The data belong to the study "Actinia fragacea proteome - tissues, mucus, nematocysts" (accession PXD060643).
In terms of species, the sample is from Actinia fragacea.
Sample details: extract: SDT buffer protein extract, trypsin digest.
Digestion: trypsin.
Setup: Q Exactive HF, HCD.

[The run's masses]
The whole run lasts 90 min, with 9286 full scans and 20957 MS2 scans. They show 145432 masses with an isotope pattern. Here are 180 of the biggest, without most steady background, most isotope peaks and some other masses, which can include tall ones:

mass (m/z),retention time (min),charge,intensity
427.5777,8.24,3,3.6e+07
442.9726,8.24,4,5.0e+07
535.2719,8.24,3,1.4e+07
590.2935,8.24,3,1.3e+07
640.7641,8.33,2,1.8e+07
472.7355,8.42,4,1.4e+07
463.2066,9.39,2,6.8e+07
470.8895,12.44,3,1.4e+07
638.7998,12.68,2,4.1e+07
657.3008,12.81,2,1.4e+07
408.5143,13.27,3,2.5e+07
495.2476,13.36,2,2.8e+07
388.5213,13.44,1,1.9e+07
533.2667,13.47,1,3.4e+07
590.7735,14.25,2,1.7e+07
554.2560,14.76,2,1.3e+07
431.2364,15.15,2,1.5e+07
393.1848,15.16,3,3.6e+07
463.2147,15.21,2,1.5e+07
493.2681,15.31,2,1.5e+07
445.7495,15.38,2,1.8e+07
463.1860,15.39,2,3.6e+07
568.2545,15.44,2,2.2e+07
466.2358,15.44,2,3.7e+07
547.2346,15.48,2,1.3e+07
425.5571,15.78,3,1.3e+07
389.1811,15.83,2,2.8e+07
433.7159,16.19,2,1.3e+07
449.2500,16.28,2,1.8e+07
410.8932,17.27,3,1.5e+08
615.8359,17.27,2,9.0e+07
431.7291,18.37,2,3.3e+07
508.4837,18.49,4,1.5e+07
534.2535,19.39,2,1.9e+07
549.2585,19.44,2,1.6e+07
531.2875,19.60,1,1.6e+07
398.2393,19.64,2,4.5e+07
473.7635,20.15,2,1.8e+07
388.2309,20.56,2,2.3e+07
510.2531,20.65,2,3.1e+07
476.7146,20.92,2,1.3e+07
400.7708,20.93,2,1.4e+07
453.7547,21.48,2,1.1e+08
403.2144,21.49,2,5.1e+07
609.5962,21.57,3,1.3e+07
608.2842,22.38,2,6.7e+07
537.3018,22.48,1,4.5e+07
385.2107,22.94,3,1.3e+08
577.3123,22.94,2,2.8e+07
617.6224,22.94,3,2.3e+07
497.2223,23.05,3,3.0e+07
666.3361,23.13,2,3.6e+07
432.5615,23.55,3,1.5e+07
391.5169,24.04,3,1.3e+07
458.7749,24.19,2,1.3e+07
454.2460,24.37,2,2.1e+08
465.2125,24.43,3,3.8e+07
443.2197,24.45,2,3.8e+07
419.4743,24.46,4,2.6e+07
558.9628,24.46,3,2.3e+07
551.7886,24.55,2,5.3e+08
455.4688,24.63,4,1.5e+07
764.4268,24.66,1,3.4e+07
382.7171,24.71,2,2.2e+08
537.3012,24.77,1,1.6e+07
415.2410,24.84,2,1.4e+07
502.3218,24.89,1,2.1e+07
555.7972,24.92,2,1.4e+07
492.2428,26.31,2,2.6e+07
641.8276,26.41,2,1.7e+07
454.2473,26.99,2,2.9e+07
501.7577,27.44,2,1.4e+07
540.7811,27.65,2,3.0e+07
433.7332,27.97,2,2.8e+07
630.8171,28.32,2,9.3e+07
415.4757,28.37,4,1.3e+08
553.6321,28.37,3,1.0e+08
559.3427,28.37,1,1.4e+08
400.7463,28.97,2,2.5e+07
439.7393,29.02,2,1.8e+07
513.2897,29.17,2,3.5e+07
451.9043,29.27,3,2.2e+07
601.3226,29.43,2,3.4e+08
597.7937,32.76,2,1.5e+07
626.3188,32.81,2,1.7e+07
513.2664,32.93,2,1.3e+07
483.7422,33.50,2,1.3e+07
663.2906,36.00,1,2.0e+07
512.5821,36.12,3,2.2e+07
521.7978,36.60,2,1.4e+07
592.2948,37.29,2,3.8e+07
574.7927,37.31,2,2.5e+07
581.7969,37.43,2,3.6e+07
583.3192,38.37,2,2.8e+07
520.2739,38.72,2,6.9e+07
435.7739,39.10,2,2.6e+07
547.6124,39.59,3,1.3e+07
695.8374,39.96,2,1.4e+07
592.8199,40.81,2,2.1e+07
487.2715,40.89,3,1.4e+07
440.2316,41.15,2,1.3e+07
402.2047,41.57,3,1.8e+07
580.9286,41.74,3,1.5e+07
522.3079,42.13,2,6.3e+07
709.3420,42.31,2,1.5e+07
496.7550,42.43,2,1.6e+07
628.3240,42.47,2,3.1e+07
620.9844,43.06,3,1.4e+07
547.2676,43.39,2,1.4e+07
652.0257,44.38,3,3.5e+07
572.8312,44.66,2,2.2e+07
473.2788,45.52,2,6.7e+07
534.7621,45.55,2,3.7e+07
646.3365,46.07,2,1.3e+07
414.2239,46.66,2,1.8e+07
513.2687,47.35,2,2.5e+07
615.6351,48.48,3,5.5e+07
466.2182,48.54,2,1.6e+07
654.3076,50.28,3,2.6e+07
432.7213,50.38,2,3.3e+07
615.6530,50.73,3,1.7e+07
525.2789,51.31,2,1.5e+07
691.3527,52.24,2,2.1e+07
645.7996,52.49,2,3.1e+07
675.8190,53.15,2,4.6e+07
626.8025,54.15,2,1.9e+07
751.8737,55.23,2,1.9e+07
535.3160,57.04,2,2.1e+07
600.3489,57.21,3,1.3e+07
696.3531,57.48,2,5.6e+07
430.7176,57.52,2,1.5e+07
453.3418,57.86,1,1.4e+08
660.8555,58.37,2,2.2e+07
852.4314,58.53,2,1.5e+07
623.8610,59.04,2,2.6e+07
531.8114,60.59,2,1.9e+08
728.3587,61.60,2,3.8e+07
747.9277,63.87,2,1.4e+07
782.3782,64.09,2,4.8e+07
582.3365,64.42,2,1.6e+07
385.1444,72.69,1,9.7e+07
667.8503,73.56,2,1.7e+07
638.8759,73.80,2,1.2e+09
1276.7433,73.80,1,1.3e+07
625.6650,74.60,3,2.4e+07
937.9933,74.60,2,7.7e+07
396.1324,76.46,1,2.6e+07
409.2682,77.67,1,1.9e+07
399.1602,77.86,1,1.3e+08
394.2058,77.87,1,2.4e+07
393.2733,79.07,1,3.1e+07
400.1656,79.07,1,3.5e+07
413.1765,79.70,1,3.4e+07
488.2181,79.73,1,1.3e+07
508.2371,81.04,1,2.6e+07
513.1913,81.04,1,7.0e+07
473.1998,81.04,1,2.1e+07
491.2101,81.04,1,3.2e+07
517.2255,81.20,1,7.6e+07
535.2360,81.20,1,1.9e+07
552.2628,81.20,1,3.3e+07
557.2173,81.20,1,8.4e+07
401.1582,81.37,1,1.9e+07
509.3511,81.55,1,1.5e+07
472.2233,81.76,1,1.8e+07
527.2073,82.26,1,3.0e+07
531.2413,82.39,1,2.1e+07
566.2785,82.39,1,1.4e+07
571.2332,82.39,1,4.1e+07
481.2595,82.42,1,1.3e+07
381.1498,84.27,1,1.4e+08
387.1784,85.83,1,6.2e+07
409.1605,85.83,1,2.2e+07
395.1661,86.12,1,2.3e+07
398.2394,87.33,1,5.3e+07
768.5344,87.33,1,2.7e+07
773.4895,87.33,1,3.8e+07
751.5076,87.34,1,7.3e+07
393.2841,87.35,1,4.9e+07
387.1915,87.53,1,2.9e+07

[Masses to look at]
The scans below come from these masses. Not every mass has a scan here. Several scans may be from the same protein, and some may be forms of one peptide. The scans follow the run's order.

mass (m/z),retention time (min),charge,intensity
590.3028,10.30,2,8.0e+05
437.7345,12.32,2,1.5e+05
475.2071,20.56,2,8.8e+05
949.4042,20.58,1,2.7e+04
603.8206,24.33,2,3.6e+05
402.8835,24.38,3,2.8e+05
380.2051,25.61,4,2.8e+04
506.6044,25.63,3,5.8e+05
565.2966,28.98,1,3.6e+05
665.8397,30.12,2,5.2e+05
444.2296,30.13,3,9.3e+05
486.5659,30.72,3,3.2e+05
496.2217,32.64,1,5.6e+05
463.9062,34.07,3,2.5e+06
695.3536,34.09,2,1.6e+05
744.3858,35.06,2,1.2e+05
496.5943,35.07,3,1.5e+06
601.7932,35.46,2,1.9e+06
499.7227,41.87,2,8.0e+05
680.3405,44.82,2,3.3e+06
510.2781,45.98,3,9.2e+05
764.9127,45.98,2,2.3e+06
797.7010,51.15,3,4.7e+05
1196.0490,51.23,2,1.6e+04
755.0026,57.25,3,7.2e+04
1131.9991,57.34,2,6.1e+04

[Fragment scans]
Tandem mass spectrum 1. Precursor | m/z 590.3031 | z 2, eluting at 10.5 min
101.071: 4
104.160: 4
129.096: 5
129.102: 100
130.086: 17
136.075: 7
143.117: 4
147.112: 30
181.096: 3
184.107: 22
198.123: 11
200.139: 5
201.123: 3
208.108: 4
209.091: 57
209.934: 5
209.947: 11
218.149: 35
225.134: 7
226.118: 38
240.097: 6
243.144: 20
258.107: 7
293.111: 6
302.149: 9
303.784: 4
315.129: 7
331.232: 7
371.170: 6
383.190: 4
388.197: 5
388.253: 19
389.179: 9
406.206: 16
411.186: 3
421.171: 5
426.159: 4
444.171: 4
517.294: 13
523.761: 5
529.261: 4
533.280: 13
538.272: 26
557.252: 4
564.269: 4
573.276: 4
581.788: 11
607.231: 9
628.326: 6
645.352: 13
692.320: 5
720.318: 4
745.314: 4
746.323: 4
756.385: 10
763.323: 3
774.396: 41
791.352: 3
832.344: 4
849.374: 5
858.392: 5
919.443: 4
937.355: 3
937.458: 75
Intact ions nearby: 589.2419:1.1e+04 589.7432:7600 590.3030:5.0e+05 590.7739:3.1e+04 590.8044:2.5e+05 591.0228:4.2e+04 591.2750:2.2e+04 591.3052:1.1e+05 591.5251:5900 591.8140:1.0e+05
Labelled peaks: 101.071 imm Q | 129.102 y1-H2O | 130.086 y1-NH3 | 136.075 imm Y | 147.112 y1 | 200.139 y2-H2O | 201.123 y2-NH3 | 218.149 y2 | 225.134 b2-H2O | 226.118 b2-NH3 | 240.097 internal-EQ-H2O | 243.144 b2 | 258.107 internal-EQ | 293.111 internal-YE | 315.129 internal-QEG | 331.232 y3 | 388.197 b3-H2O | 388.253 y4 | 389.179 b3-NH3 | 406.206 b3 | 421.171 internal-YEQ | 444.171 internal-EQEG | 517.294 y5 | 533.280 y9++ | 581.788 prec-NH3++ | 628.326 y6-NH3 | 645.352 y6 | 756.385 y7-H2O | 774.396 y7 | 832.344 b7-NH3 | 849.374 b7 | 919.443 y8-H2O | 937.458 y8
Candidate sequences: {"NKYEQEGIAK": "almost certain, 99%"}
Protein: Myosin heavy chain, striated muscle-like isoform X1 (LOC116299520, A0A6P8IE54, Actinia tenebrosa)

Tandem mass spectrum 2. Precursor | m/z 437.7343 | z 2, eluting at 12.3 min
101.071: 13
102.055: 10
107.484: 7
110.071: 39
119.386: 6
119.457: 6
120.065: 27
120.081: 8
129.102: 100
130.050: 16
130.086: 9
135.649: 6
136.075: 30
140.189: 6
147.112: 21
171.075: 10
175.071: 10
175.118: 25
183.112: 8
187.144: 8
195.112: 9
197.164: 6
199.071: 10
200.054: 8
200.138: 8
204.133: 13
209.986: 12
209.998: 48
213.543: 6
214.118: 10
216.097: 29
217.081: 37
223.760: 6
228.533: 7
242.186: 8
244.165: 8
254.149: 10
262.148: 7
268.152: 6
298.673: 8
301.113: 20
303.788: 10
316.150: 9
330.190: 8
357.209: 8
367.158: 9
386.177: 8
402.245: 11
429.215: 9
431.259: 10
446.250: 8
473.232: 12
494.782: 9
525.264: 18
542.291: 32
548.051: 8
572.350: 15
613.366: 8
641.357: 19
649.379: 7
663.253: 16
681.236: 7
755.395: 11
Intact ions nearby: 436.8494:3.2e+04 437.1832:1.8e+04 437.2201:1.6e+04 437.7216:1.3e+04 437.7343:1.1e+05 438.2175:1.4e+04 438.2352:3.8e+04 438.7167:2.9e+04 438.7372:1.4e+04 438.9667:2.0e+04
Labelled peaks: 101.071 imm Q | 102.055 y1-H2O | 120.065 y1 | 216.097 y2-H2O | 217.081 y2-NH3 | 242.186 b2 | 301.113 internal-DGQ | 316.150 y3-NH3 | 357.209 b3 | 429.215 prec-NH3++ | 525.264 b5-NH3 | 542.291 b5 | 613.366 a6 | 641.357 b6 | 755.395 b7
Candidate sequences: {"KLDGQVNT": "highly likely, 95%"}
Protein: Myosin heavy chain, striated muscle-like isoform X1 (LOC116299520, A0A6P8IE54, Actinia tenebrosa)

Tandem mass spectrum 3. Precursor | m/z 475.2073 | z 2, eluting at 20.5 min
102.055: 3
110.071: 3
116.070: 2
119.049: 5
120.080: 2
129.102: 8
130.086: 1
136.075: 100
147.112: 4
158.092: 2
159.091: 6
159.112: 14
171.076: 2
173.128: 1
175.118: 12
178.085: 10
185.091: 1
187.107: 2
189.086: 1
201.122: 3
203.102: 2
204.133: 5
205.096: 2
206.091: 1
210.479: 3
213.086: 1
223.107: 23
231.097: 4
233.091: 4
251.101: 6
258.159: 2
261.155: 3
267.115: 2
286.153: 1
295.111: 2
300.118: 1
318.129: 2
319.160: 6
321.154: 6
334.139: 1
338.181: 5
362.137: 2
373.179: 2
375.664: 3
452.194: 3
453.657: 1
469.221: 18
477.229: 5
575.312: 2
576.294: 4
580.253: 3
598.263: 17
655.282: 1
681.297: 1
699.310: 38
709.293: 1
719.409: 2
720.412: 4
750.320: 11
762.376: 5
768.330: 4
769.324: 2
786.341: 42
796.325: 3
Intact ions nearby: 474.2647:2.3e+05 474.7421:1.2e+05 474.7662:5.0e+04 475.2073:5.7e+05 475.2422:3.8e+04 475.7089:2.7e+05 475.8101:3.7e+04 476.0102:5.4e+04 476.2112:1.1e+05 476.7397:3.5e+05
Labelled peaks: 102.055 imm E | 136.075 imm Y | 158.092 y1-NH3 | 171.076 internal-ST-H2O | 175.118 y1 | 189.086 internal-ST | 203.102 internal-TE-CO | 213.086 internal-TE-H2O | 223.107 a2 | 231.097 internal-TE | 233.091 b2-H2O | 251.101 b2 | 267.115 internal-MY-CO | 295.111 internal-MY | 300.118 internal-STE-H2O | 318.129 internal-STE | 321.154 y2-NH3 | 334.139 b3-H2O | 338.181 y2 | 362.137 internal-TEM | 452.194 y3-NH3 | 469.221 y3 | 580.253 y4-H2O | 598.263 y4 | 681.297 y5-H2O | 699.310 y5 | 768.330 y6-H2O | 786.341 y6
Candidate sequences: {"YSTEMYR": "almost certain, 99%"}
Protein: Myosin heavy chain, striated muscle-like isoform X1 (LOC116299520, A0A6P8IE54, Actinia tenebrosa)

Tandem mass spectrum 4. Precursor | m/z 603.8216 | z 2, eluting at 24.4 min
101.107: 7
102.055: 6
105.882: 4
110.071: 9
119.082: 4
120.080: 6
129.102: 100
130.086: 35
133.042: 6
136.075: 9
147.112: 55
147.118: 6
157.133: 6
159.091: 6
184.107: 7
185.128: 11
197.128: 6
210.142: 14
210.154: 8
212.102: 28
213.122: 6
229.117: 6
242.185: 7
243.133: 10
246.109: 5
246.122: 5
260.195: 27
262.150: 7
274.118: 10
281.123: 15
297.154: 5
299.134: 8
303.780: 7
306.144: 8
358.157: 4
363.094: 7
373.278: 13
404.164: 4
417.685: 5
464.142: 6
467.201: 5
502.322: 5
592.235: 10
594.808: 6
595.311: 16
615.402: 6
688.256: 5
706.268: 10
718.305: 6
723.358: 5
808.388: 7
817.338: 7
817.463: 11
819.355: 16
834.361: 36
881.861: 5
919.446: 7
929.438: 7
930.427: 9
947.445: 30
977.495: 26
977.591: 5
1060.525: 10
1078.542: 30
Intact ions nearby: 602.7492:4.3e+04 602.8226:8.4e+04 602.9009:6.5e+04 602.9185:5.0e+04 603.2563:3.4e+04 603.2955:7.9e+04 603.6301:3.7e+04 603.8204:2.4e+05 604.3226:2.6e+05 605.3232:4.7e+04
Labelled peaks: 101.107 a1 | 102.055 imm E | 129.102 y1-H2O | 130.086 y1-NH3 | 133.042 imm C(cam) | 147.112 y1 | 213.122 b2-NH3 | 229.117 internal-DL | 242.185 y2-H2O | 243.133 internal-LE | 260.195 y2 | 358.157 internal-DLE | 363.094 internal-C[Carbamidomethyl]SD | 373.278 y3 | 417.685 b7++ | 464.142 internal-TC[Carbamidomethyl]SD | 502.322 y4 | 592.235 b5 | 595.311 prec-NH3++ | 615.402 y5 | 817.338 b7-NH3 | 817.463 y7 | 834.361 b7 | 919.446 a8 | 929.438 b8-H2O | 930.427 b8-NH3 | 947.445 b8 | 977.495 y8 | 1060.525 b9 | 1078.542 y9
Candidate sequences: {"KTC[Carbamidomethyl]SDLEIIK": "almost certain, 99%"}
Protein: Myosin heavy chain, striated muscle-like isoform X1 (LOC116299520, A0A6P8IE54, Actinia tenebrosa)

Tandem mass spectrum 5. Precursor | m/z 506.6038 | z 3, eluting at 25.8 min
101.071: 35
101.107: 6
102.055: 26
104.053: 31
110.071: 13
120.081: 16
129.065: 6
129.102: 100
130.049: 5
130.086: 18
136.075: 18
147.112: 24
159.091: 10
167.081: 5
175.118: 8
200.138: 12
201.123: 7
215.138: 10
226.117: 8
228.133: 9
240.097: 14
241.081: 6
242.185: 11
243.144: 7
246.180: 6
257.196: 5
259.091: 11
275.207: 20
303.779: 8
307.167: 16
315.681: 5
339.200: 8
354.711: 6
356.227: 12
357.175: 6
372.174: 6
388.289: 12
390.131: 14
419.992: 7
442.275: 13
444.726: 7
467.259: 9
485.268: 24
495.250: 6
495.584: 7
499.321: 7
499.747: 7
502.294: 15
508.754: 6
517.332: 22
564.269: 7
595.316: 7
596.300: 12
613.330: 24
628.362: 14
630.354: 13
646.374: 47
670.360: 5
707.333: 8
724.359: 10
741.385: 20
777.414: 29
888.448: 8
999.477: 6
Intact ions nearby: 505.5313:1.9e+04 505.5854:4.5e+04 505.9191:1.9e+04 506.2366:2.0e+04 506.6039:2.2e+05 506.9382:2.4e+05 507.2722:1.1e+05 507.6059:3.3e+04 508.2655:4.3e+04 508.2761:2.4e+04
Labelled peaks: 101.071 imm Q | 101.107 a1 | 102.055 imm E | 104.053 imm M | 129.102 y1-H2O | 130.086 y1-NH3 | 147.112 y1 | 200.138 internal-NL-CO | 226.117 b2-NH3 | 228.133 internal-NL | 241.081 internal-EE-H2O | 242.185 internal-LK | 243.144 b2 | 257.196 y2-H2O | 259.091 internal-EE | 275.207 y2 | 307.167 b5++ | 339.200 b3-NH3 | 356.227 b3 | 357.175 internal-NLE | 372.174 internal-EEL | 388.289 y3 | 390.131 internal-MEE | 444.726 y7-NH3++ | 467.259 b4-H2O | 485.268 b4 | 499.321 y4-H2O | 508.754 y8-NH3++ | 517.332 y4 | 595.316 b5-H2O | 596.300 b5-NH3 | 613.330 b5 | 628.362 y5-H2O | 646.374 y5 | 724.359 b6-NH3 | 741.385 b6 | 777.414 y6 | 888.448 y7-NH3
Candidate sequences: {"KNLEQQMEELKK": "almost certain, 99%"}
Protein: Myosin heavy chain, striated muscle-like isoform X1 (LOC116299520, A0A6P8IE54, Actinia tenebrosa)

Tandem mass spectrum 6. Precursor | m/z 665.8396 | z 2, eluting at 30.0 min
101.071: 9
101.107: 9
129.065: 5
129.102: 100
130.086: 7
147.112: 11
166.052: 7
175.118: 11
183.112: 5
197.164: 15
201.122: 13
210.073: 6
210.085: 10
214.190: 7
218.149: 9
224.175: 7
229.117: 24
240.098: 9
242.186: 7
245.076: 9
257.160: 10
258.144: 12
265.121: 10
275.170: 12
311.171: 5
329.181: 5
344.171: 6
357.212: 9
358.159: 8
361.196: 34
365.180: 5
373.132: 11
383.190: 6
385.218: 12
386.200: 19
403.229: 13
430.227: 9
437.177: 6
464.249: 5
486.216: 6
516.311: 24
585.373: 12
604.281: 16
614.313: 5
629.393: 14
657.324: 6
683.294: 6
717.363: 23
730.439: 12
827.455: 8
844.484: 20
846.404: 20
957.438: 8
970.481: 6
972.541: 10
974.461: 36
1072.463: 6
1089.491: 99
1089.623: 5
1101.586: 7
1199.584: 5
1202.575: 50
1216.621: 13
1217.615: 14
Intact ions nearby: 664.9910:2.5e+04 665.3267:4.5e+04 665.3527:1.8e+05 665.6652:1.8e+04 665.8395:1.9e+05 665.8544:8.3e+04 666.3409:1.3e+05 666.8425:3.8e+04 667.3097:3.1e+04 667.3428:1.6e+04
Labelled peaks: 101.071 imm Q | 101.107 a1 | 175.118 y1 | 214.190 a2 | 224.175 b2-H2O | 242.186 b2 | 344.171 y2-NH3 | 357.212 b3 | 361.196 y2 | 373.132 internal-DQE | 486.216 internal-IDQE | 604.281 y4 | 614.313 b5 | 657.324 prec-NH3++ | 717.363 y5 | 846.404 y6 | 957.438 y7-NH3 | 970.481 b8 | 974.461 y7 | 1072.463 y8-NH3 | 1089.491 y8 | 1202.575 y9
Candidate sequences: {"KIDQEINEWR": "almost certain, 99%"}
Protein: Myosin heavy chain, striated muscle-like isoform X1 (LOC116299520, A0A6P8IE54, Actinia tenebrosa)

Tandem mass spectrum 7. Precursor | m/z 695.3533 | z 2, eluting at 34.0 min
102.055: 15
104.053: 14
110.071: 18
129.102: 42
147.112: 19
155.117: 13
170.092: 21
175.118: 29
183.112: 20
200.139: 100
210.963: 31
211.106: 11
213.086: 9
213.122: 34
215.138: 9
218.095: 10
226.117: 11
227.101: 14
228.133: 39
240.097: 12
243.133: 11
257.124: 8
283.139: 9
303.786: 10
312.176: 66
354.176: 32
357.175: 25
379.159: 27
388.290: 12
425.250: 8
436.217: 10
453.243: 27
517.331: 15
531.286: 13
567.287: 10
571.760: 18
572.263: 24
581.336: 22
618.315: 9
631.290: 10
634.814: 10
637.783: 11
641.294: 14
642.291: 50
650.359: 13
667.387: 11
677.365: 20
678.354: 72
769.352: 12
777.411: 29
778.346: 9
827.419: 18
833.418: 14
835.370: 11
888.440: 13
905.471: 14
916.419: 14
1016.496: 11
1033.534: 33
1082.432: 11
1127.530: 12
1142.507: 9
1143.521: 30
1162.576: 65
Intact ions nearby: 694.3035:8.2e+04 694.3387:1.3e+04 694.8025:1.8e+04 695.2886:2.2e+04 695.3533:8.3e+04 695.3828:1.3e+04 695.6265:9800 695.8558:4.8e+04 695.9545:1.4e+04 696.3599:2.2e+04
Compared with scan 5, this peptide measures about 128.10 Da lighter. The peaks in common include scan 5's y1, y3, y4 and y6. Moved by the same mass: that scan's b3 to 228.133 (b2 here), b4 to 357.175 (b3 here).
Labelled peaks: 102.055 imm E | 104.053 imm M | 129.102 y1-H2O | 147.112 y1 | 200.139 a2 | 211.106 b2-NH3 | 228.133 b2 | 357.175 b3 | 388.290 y3 | 453.243 y7++ | 517.331 y4 | 777.411 y6 | 888.440 y7-NH3 | 905.471 y7 | 1016.496 y8-NH3 | 1033.534 y8 | 1162.576 y9
Candidate sequences: {"NLEQQMEELKK": "almost certain, 99%"}
Protein: Myosin heavy chain, striated muscle-like isoform X1 (LOC116299520, A0A6P8IE54, Actinia tenebrosa)

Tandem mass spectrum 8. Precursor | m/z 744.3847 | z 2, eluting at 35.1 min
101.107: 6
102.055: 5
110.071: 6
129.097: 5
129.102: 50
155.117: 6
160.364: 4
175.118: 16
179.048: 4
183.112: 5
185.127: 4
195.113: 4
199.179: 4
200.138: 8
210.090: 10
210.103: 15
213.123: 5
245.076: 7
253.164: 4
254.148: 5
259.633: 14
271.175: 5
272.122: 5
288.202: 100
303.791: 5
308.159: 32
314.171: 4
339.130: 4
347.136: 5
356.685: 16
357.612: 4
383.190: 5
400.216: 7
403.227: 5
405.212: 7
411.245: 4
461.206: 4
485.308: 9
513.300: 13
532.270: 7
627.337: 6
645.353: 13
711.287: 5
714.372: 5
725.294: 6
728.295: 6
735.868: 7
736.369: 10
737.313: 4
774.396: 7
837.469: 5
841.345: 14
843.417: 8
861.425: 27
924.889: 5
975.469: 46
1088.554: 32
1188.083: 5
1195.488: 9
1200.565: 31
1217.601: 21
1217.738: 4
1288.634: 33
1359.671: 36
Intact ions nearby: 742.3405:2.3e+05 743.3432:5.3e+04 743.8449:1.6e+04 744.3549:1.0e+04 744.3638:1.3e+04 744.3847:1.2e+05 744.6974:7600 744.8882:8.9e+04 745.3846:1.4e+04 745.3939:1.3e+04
Labelled peaks: 101.107 a1 | 102.055 imm E | 175.118 y1 | 183.112 b2-NH3 | 200.138 b2 | 245.076 internal-ED | 253.164 b3-H2O | 254.148 b3-NH3 | 271.175 b3 | 272.122 internal-AAE | 288.202 y2 | 314.171 b6++ | 383.190 b4-NH3 | 400.216 b4 | 403.227 y3 | 485.308 a5 | 513.300 b5 | 532.270 y4 | 627.337 b6 | 645.353 y5 | 714.372 b7 | 735.868 prec-NH3++ | 736.369 prec-NH3++ isotope | 774.396 y6 | 843.417 b8 | 861.425 y7 | 975.469 y8 | 1088.554 y9 | 1200.565 b11 | 1217.601 y10 | 1288.634 y11 | 1359.671 y12
Candidate sequences: {"KAAELNSELEDLR": "almost certain, 99%"}
Protein: Myosin heavy chain, striated muscle-like isoform X1 (LOC116299520, A0A6P8IE54, Actinia tenebrosa)

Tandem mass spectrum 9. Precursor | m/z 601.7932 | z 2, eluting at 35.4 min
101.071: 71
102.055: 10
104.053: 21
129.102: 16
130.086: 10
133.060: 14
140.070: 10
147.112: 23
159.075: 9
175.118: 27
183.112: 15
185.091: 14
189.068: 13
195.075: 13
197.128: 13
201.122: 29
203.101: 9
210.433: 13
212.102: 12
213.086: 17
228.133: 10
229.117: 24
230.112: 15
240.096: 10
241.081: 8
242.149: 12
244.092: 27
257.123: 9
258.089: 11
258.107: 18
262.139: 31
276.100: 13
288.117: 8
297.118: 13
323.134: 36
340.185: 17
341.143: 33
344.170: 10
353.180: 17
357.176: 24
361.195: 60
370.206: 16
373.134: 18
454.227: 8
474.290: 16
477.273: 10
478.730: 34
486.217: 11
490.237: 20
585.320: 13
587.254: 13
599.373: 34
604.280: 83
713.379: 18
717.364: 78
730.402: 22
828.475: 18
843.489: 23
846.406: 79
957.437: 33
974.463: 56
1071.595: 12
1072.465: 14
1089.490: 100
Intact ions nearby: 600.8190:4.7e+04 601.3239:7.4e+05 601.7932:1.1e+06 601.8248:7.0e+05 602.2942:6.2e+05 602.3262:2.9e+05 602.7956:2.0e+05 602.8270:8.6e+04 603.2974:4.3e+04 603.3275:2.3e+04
Relative to scan 6, the neutral mass is about 128.09 Da lighter. The peaks in common include scan 6's y1, y2, y4, y5, y6, y7 and y8. Moved by the same mass: that scan's b3 to 229.117 (b2 here), b5 to 486.217 (b4 here).
Labelled peaks: 101.071 imm Q | 102.055 imm E | 175.118 y1 | 201.122 a2 | 228.133 internal-IN | 229.117 b2 | 230.112 internal-QE-CO | 240.096 internal-QE-H2O | 244.092 internal-DQ | 258.107 internal-QE | 344.170 y2-NH3 | 357.176 b3 | 361.195 y2 | 373.134 internal-DQE | 478.730 y7-H2O++ | 486.217 b4 | 490.237 y3 | 587.254 y4-NH3 | 604.280 y4 | 717.364 y5 | 846.406 y6 | 957.437 y7-NH3 | 974.463 y7 | 1072.465 y8-NH3 | 1089.490 y8
Candidate sequences: {"IDQEINEWR": "almost certain, 99%"}
Protein: Myosin heavy chain, striated muscle-like isoform X1 (LOC116299520, A0A6P8IE54, Actinia tenebrosa)

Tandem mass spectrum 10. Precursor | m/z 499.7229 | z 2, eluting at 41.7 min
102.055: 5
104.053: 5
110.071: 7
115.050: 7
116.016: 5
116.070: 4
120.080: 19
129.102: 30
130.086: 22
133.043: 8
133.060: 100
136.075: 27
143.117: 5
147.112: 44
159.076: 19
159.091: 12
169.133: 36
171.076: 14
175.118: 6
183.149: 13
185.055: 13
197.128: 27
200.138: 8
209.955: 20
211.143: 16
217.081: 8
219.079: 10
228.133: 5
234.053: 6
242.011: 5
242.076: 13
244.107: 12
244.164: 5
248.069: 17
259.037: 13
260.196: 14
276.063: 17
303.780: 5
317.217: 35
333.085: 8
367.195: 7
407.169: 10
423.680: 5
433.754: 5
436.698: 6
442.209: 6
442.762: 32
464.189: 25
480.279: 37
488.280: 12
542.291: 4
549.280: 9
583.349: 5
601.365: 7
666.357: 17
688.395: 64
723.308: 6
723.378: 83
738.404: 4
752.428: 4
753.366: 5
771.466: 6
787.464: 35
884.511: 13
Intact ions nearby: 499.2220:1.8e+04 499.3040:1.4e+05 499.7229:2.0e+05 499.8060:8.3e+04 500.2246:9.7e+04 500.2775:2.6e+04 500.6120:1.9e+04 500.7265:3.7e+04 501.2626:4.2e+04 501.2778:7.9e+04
Labelled peaks: 129.102 y1-H2O | 130.086 y1-NH3 | 133.043 imm C(cam) | 136.075 imm Y | 147.112 y1 | 159.091 imm W | 248.069 a2 | 260.196 y2 | 276.063 b2 | 317.217 y3 | 333.085 b3 | 407.169 internal-GWY | 442.209 y7++ | 464.189 internal-GWYG | 480.279 y4 | 666.357 y5 | 723.378 y6
Candidate sequences: {"DC[Carbamidomethyl]GWYGIK": "almost certain, 99%"}
Protein: Integumentary mucin C.1-like (LOC116298803, A0A6P8IC48, Actinia tenebrosa)

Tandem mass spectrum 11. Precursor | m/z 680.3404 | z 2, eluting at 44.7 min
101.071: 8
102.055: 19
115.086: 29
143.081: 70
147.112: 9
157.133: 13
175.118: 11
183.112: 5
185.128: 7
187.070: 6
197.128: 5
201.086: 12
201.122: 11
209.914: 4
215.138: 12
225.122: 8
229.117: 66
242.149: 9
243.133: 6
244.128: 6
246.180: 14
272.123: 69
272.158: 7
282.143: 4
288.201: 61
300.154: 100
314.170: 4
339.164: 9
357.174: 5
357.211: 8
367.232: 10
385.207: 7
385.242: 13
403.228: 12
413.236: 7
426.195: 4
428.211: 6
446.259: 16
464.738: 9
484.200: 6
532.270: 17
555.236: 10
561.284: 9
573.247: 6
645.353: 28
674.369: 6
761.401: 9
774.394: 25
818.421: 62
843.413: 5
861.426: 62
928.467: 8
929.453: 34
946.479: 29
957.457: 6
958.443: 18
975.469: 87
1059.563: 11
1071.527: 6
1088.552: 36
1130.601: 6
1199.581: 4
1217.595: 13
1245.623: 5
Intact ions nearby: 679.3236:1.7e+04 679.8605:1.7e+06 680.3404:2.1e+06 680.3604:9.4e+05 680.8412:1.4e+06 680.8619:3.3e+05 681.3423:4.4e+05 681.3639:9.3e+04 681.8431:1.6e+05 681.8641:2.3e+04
Against scan 8, the neutral mass is about 128.09 Da lighter. Shared peaks include scan 8's y3, y4, y5, y6, y7, y8, y9 and y10. Moved by the same mass: that scan's b3 to 143.081 (b2 here), b4 to 272.123 (b3 here), b5 to 385.207 (b4 here).
Labelled peaks: 102.055 imm E | 115.086 a2 | 143.081 b2 | 175.118 y1 | 201.086 internal-AE | 201.122 internal-DL-CO | 215.138 internal-EL-CO | 225.122 internal-EL-H2O | 229.117 internal-DL | 243.133 internal-EL | 244.128 a3 | 272.123 b3 | 288.201 y2 | 314.170 internal-AEL | 339.164 internal-ELN-H2O | 357.174 internal-ELN | 357.211 a4 | 385.207 b4 | 403.228 y3 | 428.211 internal-AELN | 532.270 y4 | 645.353 y5 | 774.394 y6 | 843.413 y7-H2O | 861.426 y7 | 958.443 y8-NH3 | 975.469 y8 | 1071.527 y9-NH3 | 1088.552 y9 | 1199.581 y10-H2O | 1217.595 y10
Candidate sequences: {"AAELNSELEDLR": "almost certain, 99%"}
Protein: Myosin heavy chain, striated muscle-like isoform X1 (LOC116299520, A0A6P8IE54, Actinia tenebrosa)

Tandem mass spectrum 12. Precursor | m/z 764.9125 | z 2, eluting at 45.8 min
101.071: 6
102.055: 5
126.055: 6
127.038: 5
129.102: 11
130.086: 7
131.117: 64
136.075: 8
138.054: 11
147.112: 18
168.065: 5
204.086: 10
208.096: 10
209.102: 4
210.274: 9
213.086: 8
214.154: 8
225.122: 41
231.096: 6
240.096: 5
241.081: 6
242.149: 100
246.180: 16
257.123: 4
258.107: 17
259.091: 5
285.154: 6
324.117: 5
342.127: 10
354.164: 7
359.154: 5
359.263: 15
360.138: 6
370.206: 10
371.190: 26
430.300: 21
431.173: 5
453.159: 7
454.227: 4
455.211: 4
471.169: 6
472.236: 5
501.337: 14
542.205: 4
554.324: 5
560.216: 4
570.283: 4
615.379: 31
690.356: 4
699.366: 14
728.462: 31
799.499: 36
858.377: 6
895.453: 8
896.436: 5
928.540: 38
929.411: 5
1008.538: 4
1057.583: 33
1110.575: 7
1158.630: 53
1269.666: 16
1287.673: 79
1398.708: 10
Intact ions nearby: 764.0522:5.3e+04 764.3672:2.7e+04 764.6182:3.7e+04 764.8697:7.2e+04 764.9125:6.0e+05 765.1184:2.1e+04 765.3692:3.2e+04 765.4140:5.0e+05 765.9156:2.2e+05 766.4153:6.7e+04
Labelled peaks: 101.071 imm Q | 102.055 imm E | 129.102 y1-H2O | 130.086 y1-NH3 | 147.112 y1 | 213.086 internal-ET-H2O | 214.154 a2 | 225.122 b2-NH3 | 231.096 internal-ET | 240.096 internal-QE-H2O | 241.081 internal-EE-H2O | 242.149 b2 | 246.180 y2 | 257.123 internal-NAA | 258.107 internal-QE | 259.091 internal-EE | 342.127 internal-ETE-H2O | 354.164 b3-NH3 | 359.154 internal-QET | 359.263 y3 | 360.138 internal-ETE | 370.206 internal-ALNA | 371.190 b3 | 430.300 y4 | 431.173 internal-TEEA | 454.227 b4-H2O | 455.211 b4-NH3 | 472.236 b4 | 501.337 y5 | 615.379 y6 | 699.366 y13-H2O++ | 728.462 y7 | 799.499 y8 | 896.436 b8-H2O | 928.540 y9 | 1057.583 y10 | 1158.630 y11 | 1269.666 y12-H2O | 1287.673 y12 | 1398.708 y13-NH3
Candidate sequences: {"LQETEEALNAALVK": "almost certain, 99%"}
Protein: Myosin heavy chain, striated muscle-like isoform X1 (LOC116299520, A0A6P8IE54, Actinia tenebrosa)

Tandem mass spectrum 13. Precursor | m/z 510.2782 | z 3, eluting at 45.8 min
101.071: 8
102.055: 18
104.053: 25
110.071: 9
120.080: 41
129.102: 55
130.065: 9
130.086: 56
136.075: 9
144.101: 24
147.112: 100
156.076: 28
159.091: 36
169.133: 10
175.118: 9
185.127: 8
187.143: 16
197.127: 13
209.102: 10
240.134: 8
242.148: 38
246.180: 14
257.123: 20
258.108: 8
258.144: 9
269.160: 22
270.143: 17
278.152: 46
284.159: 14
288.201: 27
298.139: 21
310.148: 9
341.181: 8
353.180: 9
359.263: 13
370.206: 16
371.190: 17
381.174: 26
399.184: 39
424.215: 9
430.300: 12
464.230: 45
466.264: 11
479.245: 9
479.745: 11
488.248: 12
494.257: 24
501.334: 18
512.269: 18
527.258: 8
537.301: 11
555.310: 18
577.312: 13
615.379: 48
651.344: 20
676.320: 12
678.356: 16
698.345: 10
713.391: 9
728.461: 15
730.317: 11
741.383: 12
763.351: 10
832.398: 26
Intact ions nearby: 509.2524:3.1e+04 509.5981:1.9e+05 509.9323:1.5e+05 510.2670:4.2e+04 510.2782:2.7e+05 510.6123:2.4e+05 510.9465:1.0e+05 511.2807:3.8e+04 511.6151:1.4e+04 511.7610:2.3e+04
Same neutral mass as scan 12, at another charge and at about the same time. Shared peaks include scan 12's b3, y1, y2, y3, y4, y5, y6 and y7.
Labelled peaks: 101.071 imm Q | 102.055 imm E | 129.102 y1-H2O | 130.086 y1-NH3 | 147.112 y1 | 242.148 b2 | 246.180 y2 | 257.123 internal-NAA | 353.180 b3-H2O | 359.263 y3 | 370.206 internal-ALNA | 371.190 b3 | 430.300 y4 | 501.334 y5 | 615.379 y6 | 728.461 y7 | 730.317 b6
Candidate sequences: {"LQETEEALNAALVK": "almost certain, 99%"}
Protein: Myosin heavy chain, striated muscle-like isoform X1 (LOC116299520, A0A6P8IE54, Actinia tenebrosa)

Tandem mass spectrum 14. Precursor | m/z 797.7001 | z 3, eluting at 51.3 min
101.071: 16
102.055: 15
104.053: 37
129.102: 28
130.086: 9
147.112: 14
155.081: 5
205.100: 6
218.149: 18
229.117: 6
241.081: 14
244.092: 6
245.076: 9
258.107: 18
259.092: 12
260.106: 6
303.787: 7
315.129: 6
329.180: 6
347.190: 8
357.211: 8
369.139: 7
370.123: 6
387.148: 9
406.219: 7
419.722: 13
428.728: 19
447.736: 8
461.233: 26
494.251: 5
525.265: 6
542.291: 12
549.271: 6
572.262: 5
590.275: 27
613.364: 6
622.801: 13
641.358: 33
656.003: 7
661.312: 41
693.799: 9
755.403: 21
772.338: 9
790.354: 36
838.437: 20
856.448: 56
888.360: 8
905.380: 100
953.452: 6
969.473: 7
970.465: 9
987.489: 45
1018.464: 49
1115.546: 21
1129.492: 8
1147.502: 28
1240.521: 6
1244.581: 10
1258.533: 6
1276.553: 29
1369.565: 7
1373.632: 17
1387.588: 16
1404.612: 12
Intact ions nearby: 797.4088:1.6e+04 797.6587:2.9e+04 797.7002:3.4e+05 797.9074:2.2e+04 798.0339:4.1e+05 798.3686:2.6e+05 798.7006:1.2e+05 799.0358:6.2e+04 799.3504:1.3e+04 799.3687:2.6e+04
Relative to scan 2, the neutral mass is about 1516.62 Da heavier. Recurring here: scan 2's b3, b5, b6 and b7.
Labelled peaks: 101.071 imm Q | 102.055 imm E | 104.053 imm M | 129.102 y1-H2O | 130.086 y1-NH3 | 147.112 y1 | 218.149 y2 | 229.117 internal-LD | 241.081 internal-EE-H2O | 244.092 internal-EN | 245.076 internal-DE | 258.107 internal-QE | 259.092 internal-EE | 260.106 internal-MQ | 315.129 internal-AEN | 329.180 y3-H2O | 347.190 y3 | 357.211 b3 | 369.139 internal-QEE-H2O | 387.148 internal-QEE | 419.722 b8-H2O++ | 428.728 b8++ | 461.233 y4 | 494.251 b9++ | 525.265 b5-NH3 | 542.291 b5 | 549.271 b10-H2O++ | 572.262 y5-H2O | 590.275 y5 | 613.364 a6 | 622.801 b11++ | 641.358 b6 | 661.312 y6 | 693.799 y12-H2O++ | 755.403 b7 | 772.338 y7-H2O | 790.354 y7 | 838.437 b8-H2O | 856.448 b8 | 888.360 y8-NH3 | 905.380 y8 | 969.473 b9-H2O | 970.465 b9-NH3 | 987.489 b9 | 1018.464 y9 | 1115.546 b10 | 1129.492 y10-H2O | 1147.502 y10 | 1244.581 b11 | 1258.533 y11-H2O | 1276.553 y11 | 1373.632 b12 | 1387.588 y12-NH3 | 1404.612 y12
Candidate sequences: {"KLDGQVNTMQEELDEAENEAK": "almost certain, 99%"}
Protein: Myosin heavy chain, striated muscle-like isoform X1 (LOC116299520, A0A6P8IE54, Actinia tenebrosa)

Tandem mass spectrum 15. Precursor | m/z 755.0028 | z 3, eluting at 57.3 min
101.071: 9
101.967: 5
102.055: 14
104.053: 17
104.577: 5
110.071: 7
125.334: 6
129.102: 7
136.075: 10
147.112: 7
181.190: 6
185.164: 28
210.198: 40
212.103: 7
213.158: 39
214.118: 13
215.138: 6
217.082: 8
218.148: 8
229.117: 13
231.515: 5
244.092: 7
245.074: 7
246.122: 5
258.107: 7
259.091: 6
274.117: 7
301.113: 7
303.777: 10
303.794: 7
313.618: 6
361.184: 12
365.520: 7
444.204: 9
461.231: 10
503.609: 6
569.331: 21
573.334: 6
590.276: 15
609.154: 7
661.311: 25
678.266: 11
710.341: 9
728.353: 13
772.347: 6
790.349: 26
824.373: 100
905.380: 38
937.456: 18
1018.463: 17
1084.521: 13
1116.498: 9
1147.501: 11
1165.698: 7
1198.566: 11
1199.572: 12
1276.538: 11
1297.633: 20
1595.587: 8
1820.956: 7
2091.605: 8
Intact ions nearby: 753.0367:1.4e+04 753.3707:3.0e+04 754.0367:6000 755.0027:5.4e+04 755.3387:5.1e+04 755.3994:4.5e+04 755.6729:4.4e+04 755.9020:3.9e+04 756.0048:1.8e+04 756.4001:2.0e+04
Against scan 14, the neutral mass is about 128.09 Da lighter. Recurring here: that scan's y4, y5, y6, y7, y8, y9, y10 and y11. Moved by the same mass: that scan's b3 to 229.117 (b2 here), b8 to 728.353 (b7 here), b11 to 1116.498 (b10 here).
Labelled peaks: 101.071 imm Q | 102.055 imm E | 104.053 imm M | 129.102 y1-H2O | 147.112 y1 | 218.148 y2 | 229.117 b2 | 301.113 internal-DGQ | 444.204 y4-NH3 | 461.231 y4 | 590.276 y5 | 661.311 y6 | 710.341 b7-H2O | 728.353 b7 | 772.347 y7-H2O | 790.349 y7 | 905.380 y8 | 1018.463 y9 | 1116.498 b10 | 1147.501 y10 | 1276.538 y11
Candidate sequences: {"LDGQVNTMQEELDEAENEAK": "almost certain, 99%"}
Protein: Myosin heavy chain, striated muscle-like isoform X1 (LOC116299520, A0A6P8IE54, Actinia tenebrosa)

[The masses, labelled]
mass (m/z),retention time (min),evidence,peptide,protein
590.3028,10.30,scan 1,NKYEQEGIAK,"Myosin heavy chain, striated muscle-like isoform X1 (A0A6P8IE54)"
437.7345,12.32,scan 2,KLDGQVNT,"Myosin heavy chain, striated muscle-like isoform X1 (A0A6P8IE54)"
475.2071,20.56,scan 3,YSTEMYR,"Myosin heavy chain, striated muscle-like isoform X1 (A0A6P8IE54)"
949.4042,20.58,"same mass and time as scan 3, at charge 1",YSTEMYR,"Myosin heavy chain, striated muscle-like isoform X1 (A0A6P8IE54)"
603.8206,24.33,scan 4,KTC[Carbamidomethyl]SDLEIIK,"Myosin heavy chain, striated muscle-like isoform X1 (A0A6P8IE54)"
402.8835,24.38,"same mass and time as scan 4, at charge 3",KTC[Carbamidomethyl]SDLEIIK,"Myosin heavy chain, striated muscle-like isoform X1 (A0A6P8IE54)"
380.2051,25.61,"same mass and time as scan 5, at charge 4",KNLEQQMEELKK,"Myosin heavy chain, striated muscle-like isoform X1 (A0A6P8IE54)"
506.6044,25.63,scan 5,KNLEQQMEELKK,"Myosin heavy chain, striated muscle-like isoform X1 (A0A6P8IE54)"
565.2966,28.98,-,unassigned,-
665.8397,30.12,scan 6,KIDQEINEWR,"Myosin heavy chain, striated muscle-like isoform X1 (A0A6P8IE54)"
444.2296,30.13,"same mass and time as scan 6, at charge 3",KIDQEINEWR,"Myosin heavy chain, striated muscle-like isoform X1 (A0A6P8IE54)"
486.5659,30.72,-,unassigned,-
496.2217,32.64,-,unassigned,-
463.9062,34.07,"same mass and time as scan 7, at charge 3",NLEQQMEELKK,"Myosin heavy chain, striated muscle-like isoform X1 (A0A6P8IE54)"
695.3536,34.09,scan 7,NLEQQMEELKK,"Myosin heavy chain, striated muscle-like isoform X1 (A0A6P8IE54)"
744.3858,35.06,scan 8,KAAELNSELEDLR,"Myosin heavy chain, striated muscle-like isoform X1 (A0A6P8IE54)"
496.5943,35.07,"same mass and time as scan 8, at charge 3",KAAELNSELEDLR,"Myosin heavy chain, striated muscle-like isoform X1 (A0A6P8IE54)"
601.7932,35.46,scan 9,IDQEINEWR,"Myosin heavy chain, striated muscle-like isoform X1 (A0A6P8IE54)"
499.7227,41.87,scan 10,DC[Carbamidomethyl]GWYGIK,Integumentary mucin C.1-like (A0A6P8IC48)
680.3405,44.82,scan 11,AAELNSELEDLR,"Myosin heavy chain, striated muscle-like isoform X1 (A0A6P8IE54)"
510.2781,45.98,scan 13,LQETEEALNAALVK,"Myosin heavy chain, striated muscle-like isoform X1 (A0A6P8IE54)"
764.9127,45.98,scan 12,LQETEEALNAALVK,"Myosin heavy chain, striated muscle-like isoform X1 (A0A6P8IE54)"
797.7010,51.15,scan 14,KLDGQVNTMQEELDEAENEAK,"Myosin heavy chain, striated muscle-like isoform X1 (A0A6P8IE54)"
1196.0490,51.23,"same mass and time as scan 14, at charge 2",KLDGQVNTMQEELDEAENEAK,"Myosin heavy chain, striated muscle-like isoform X1 (A0A6P8IE54)"
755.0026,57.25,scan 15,LDGQVNTMQEELDEAENEAK,"Myosin heavy chain, striated muscle-like isoform X1 (A0A6P8IE54)"
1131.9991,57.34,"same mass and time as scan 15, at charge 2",LDGQVNTMQEELDEAENEAK,"Myosin heavy chain, striated muscle-like isoform X1 (A0A6P8IE54)"

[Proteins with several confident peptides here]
- Scans 1, 2, 3, 4, 5, 6, 7, 8, 9, 11, 12, 13, 14 and 15: 13 peptides of Myosin heavy chain, striated muscle-like isoform X1 (LOC116299520, A0A6P8IE54, Actinia tenebrosa). These scans cover residues 1258-1267, 1296-1307, 1363-1372, 1387-1400, 1438-1447, 1467-1473, 1667-1679 and 1719-1739 of its 1948 residues.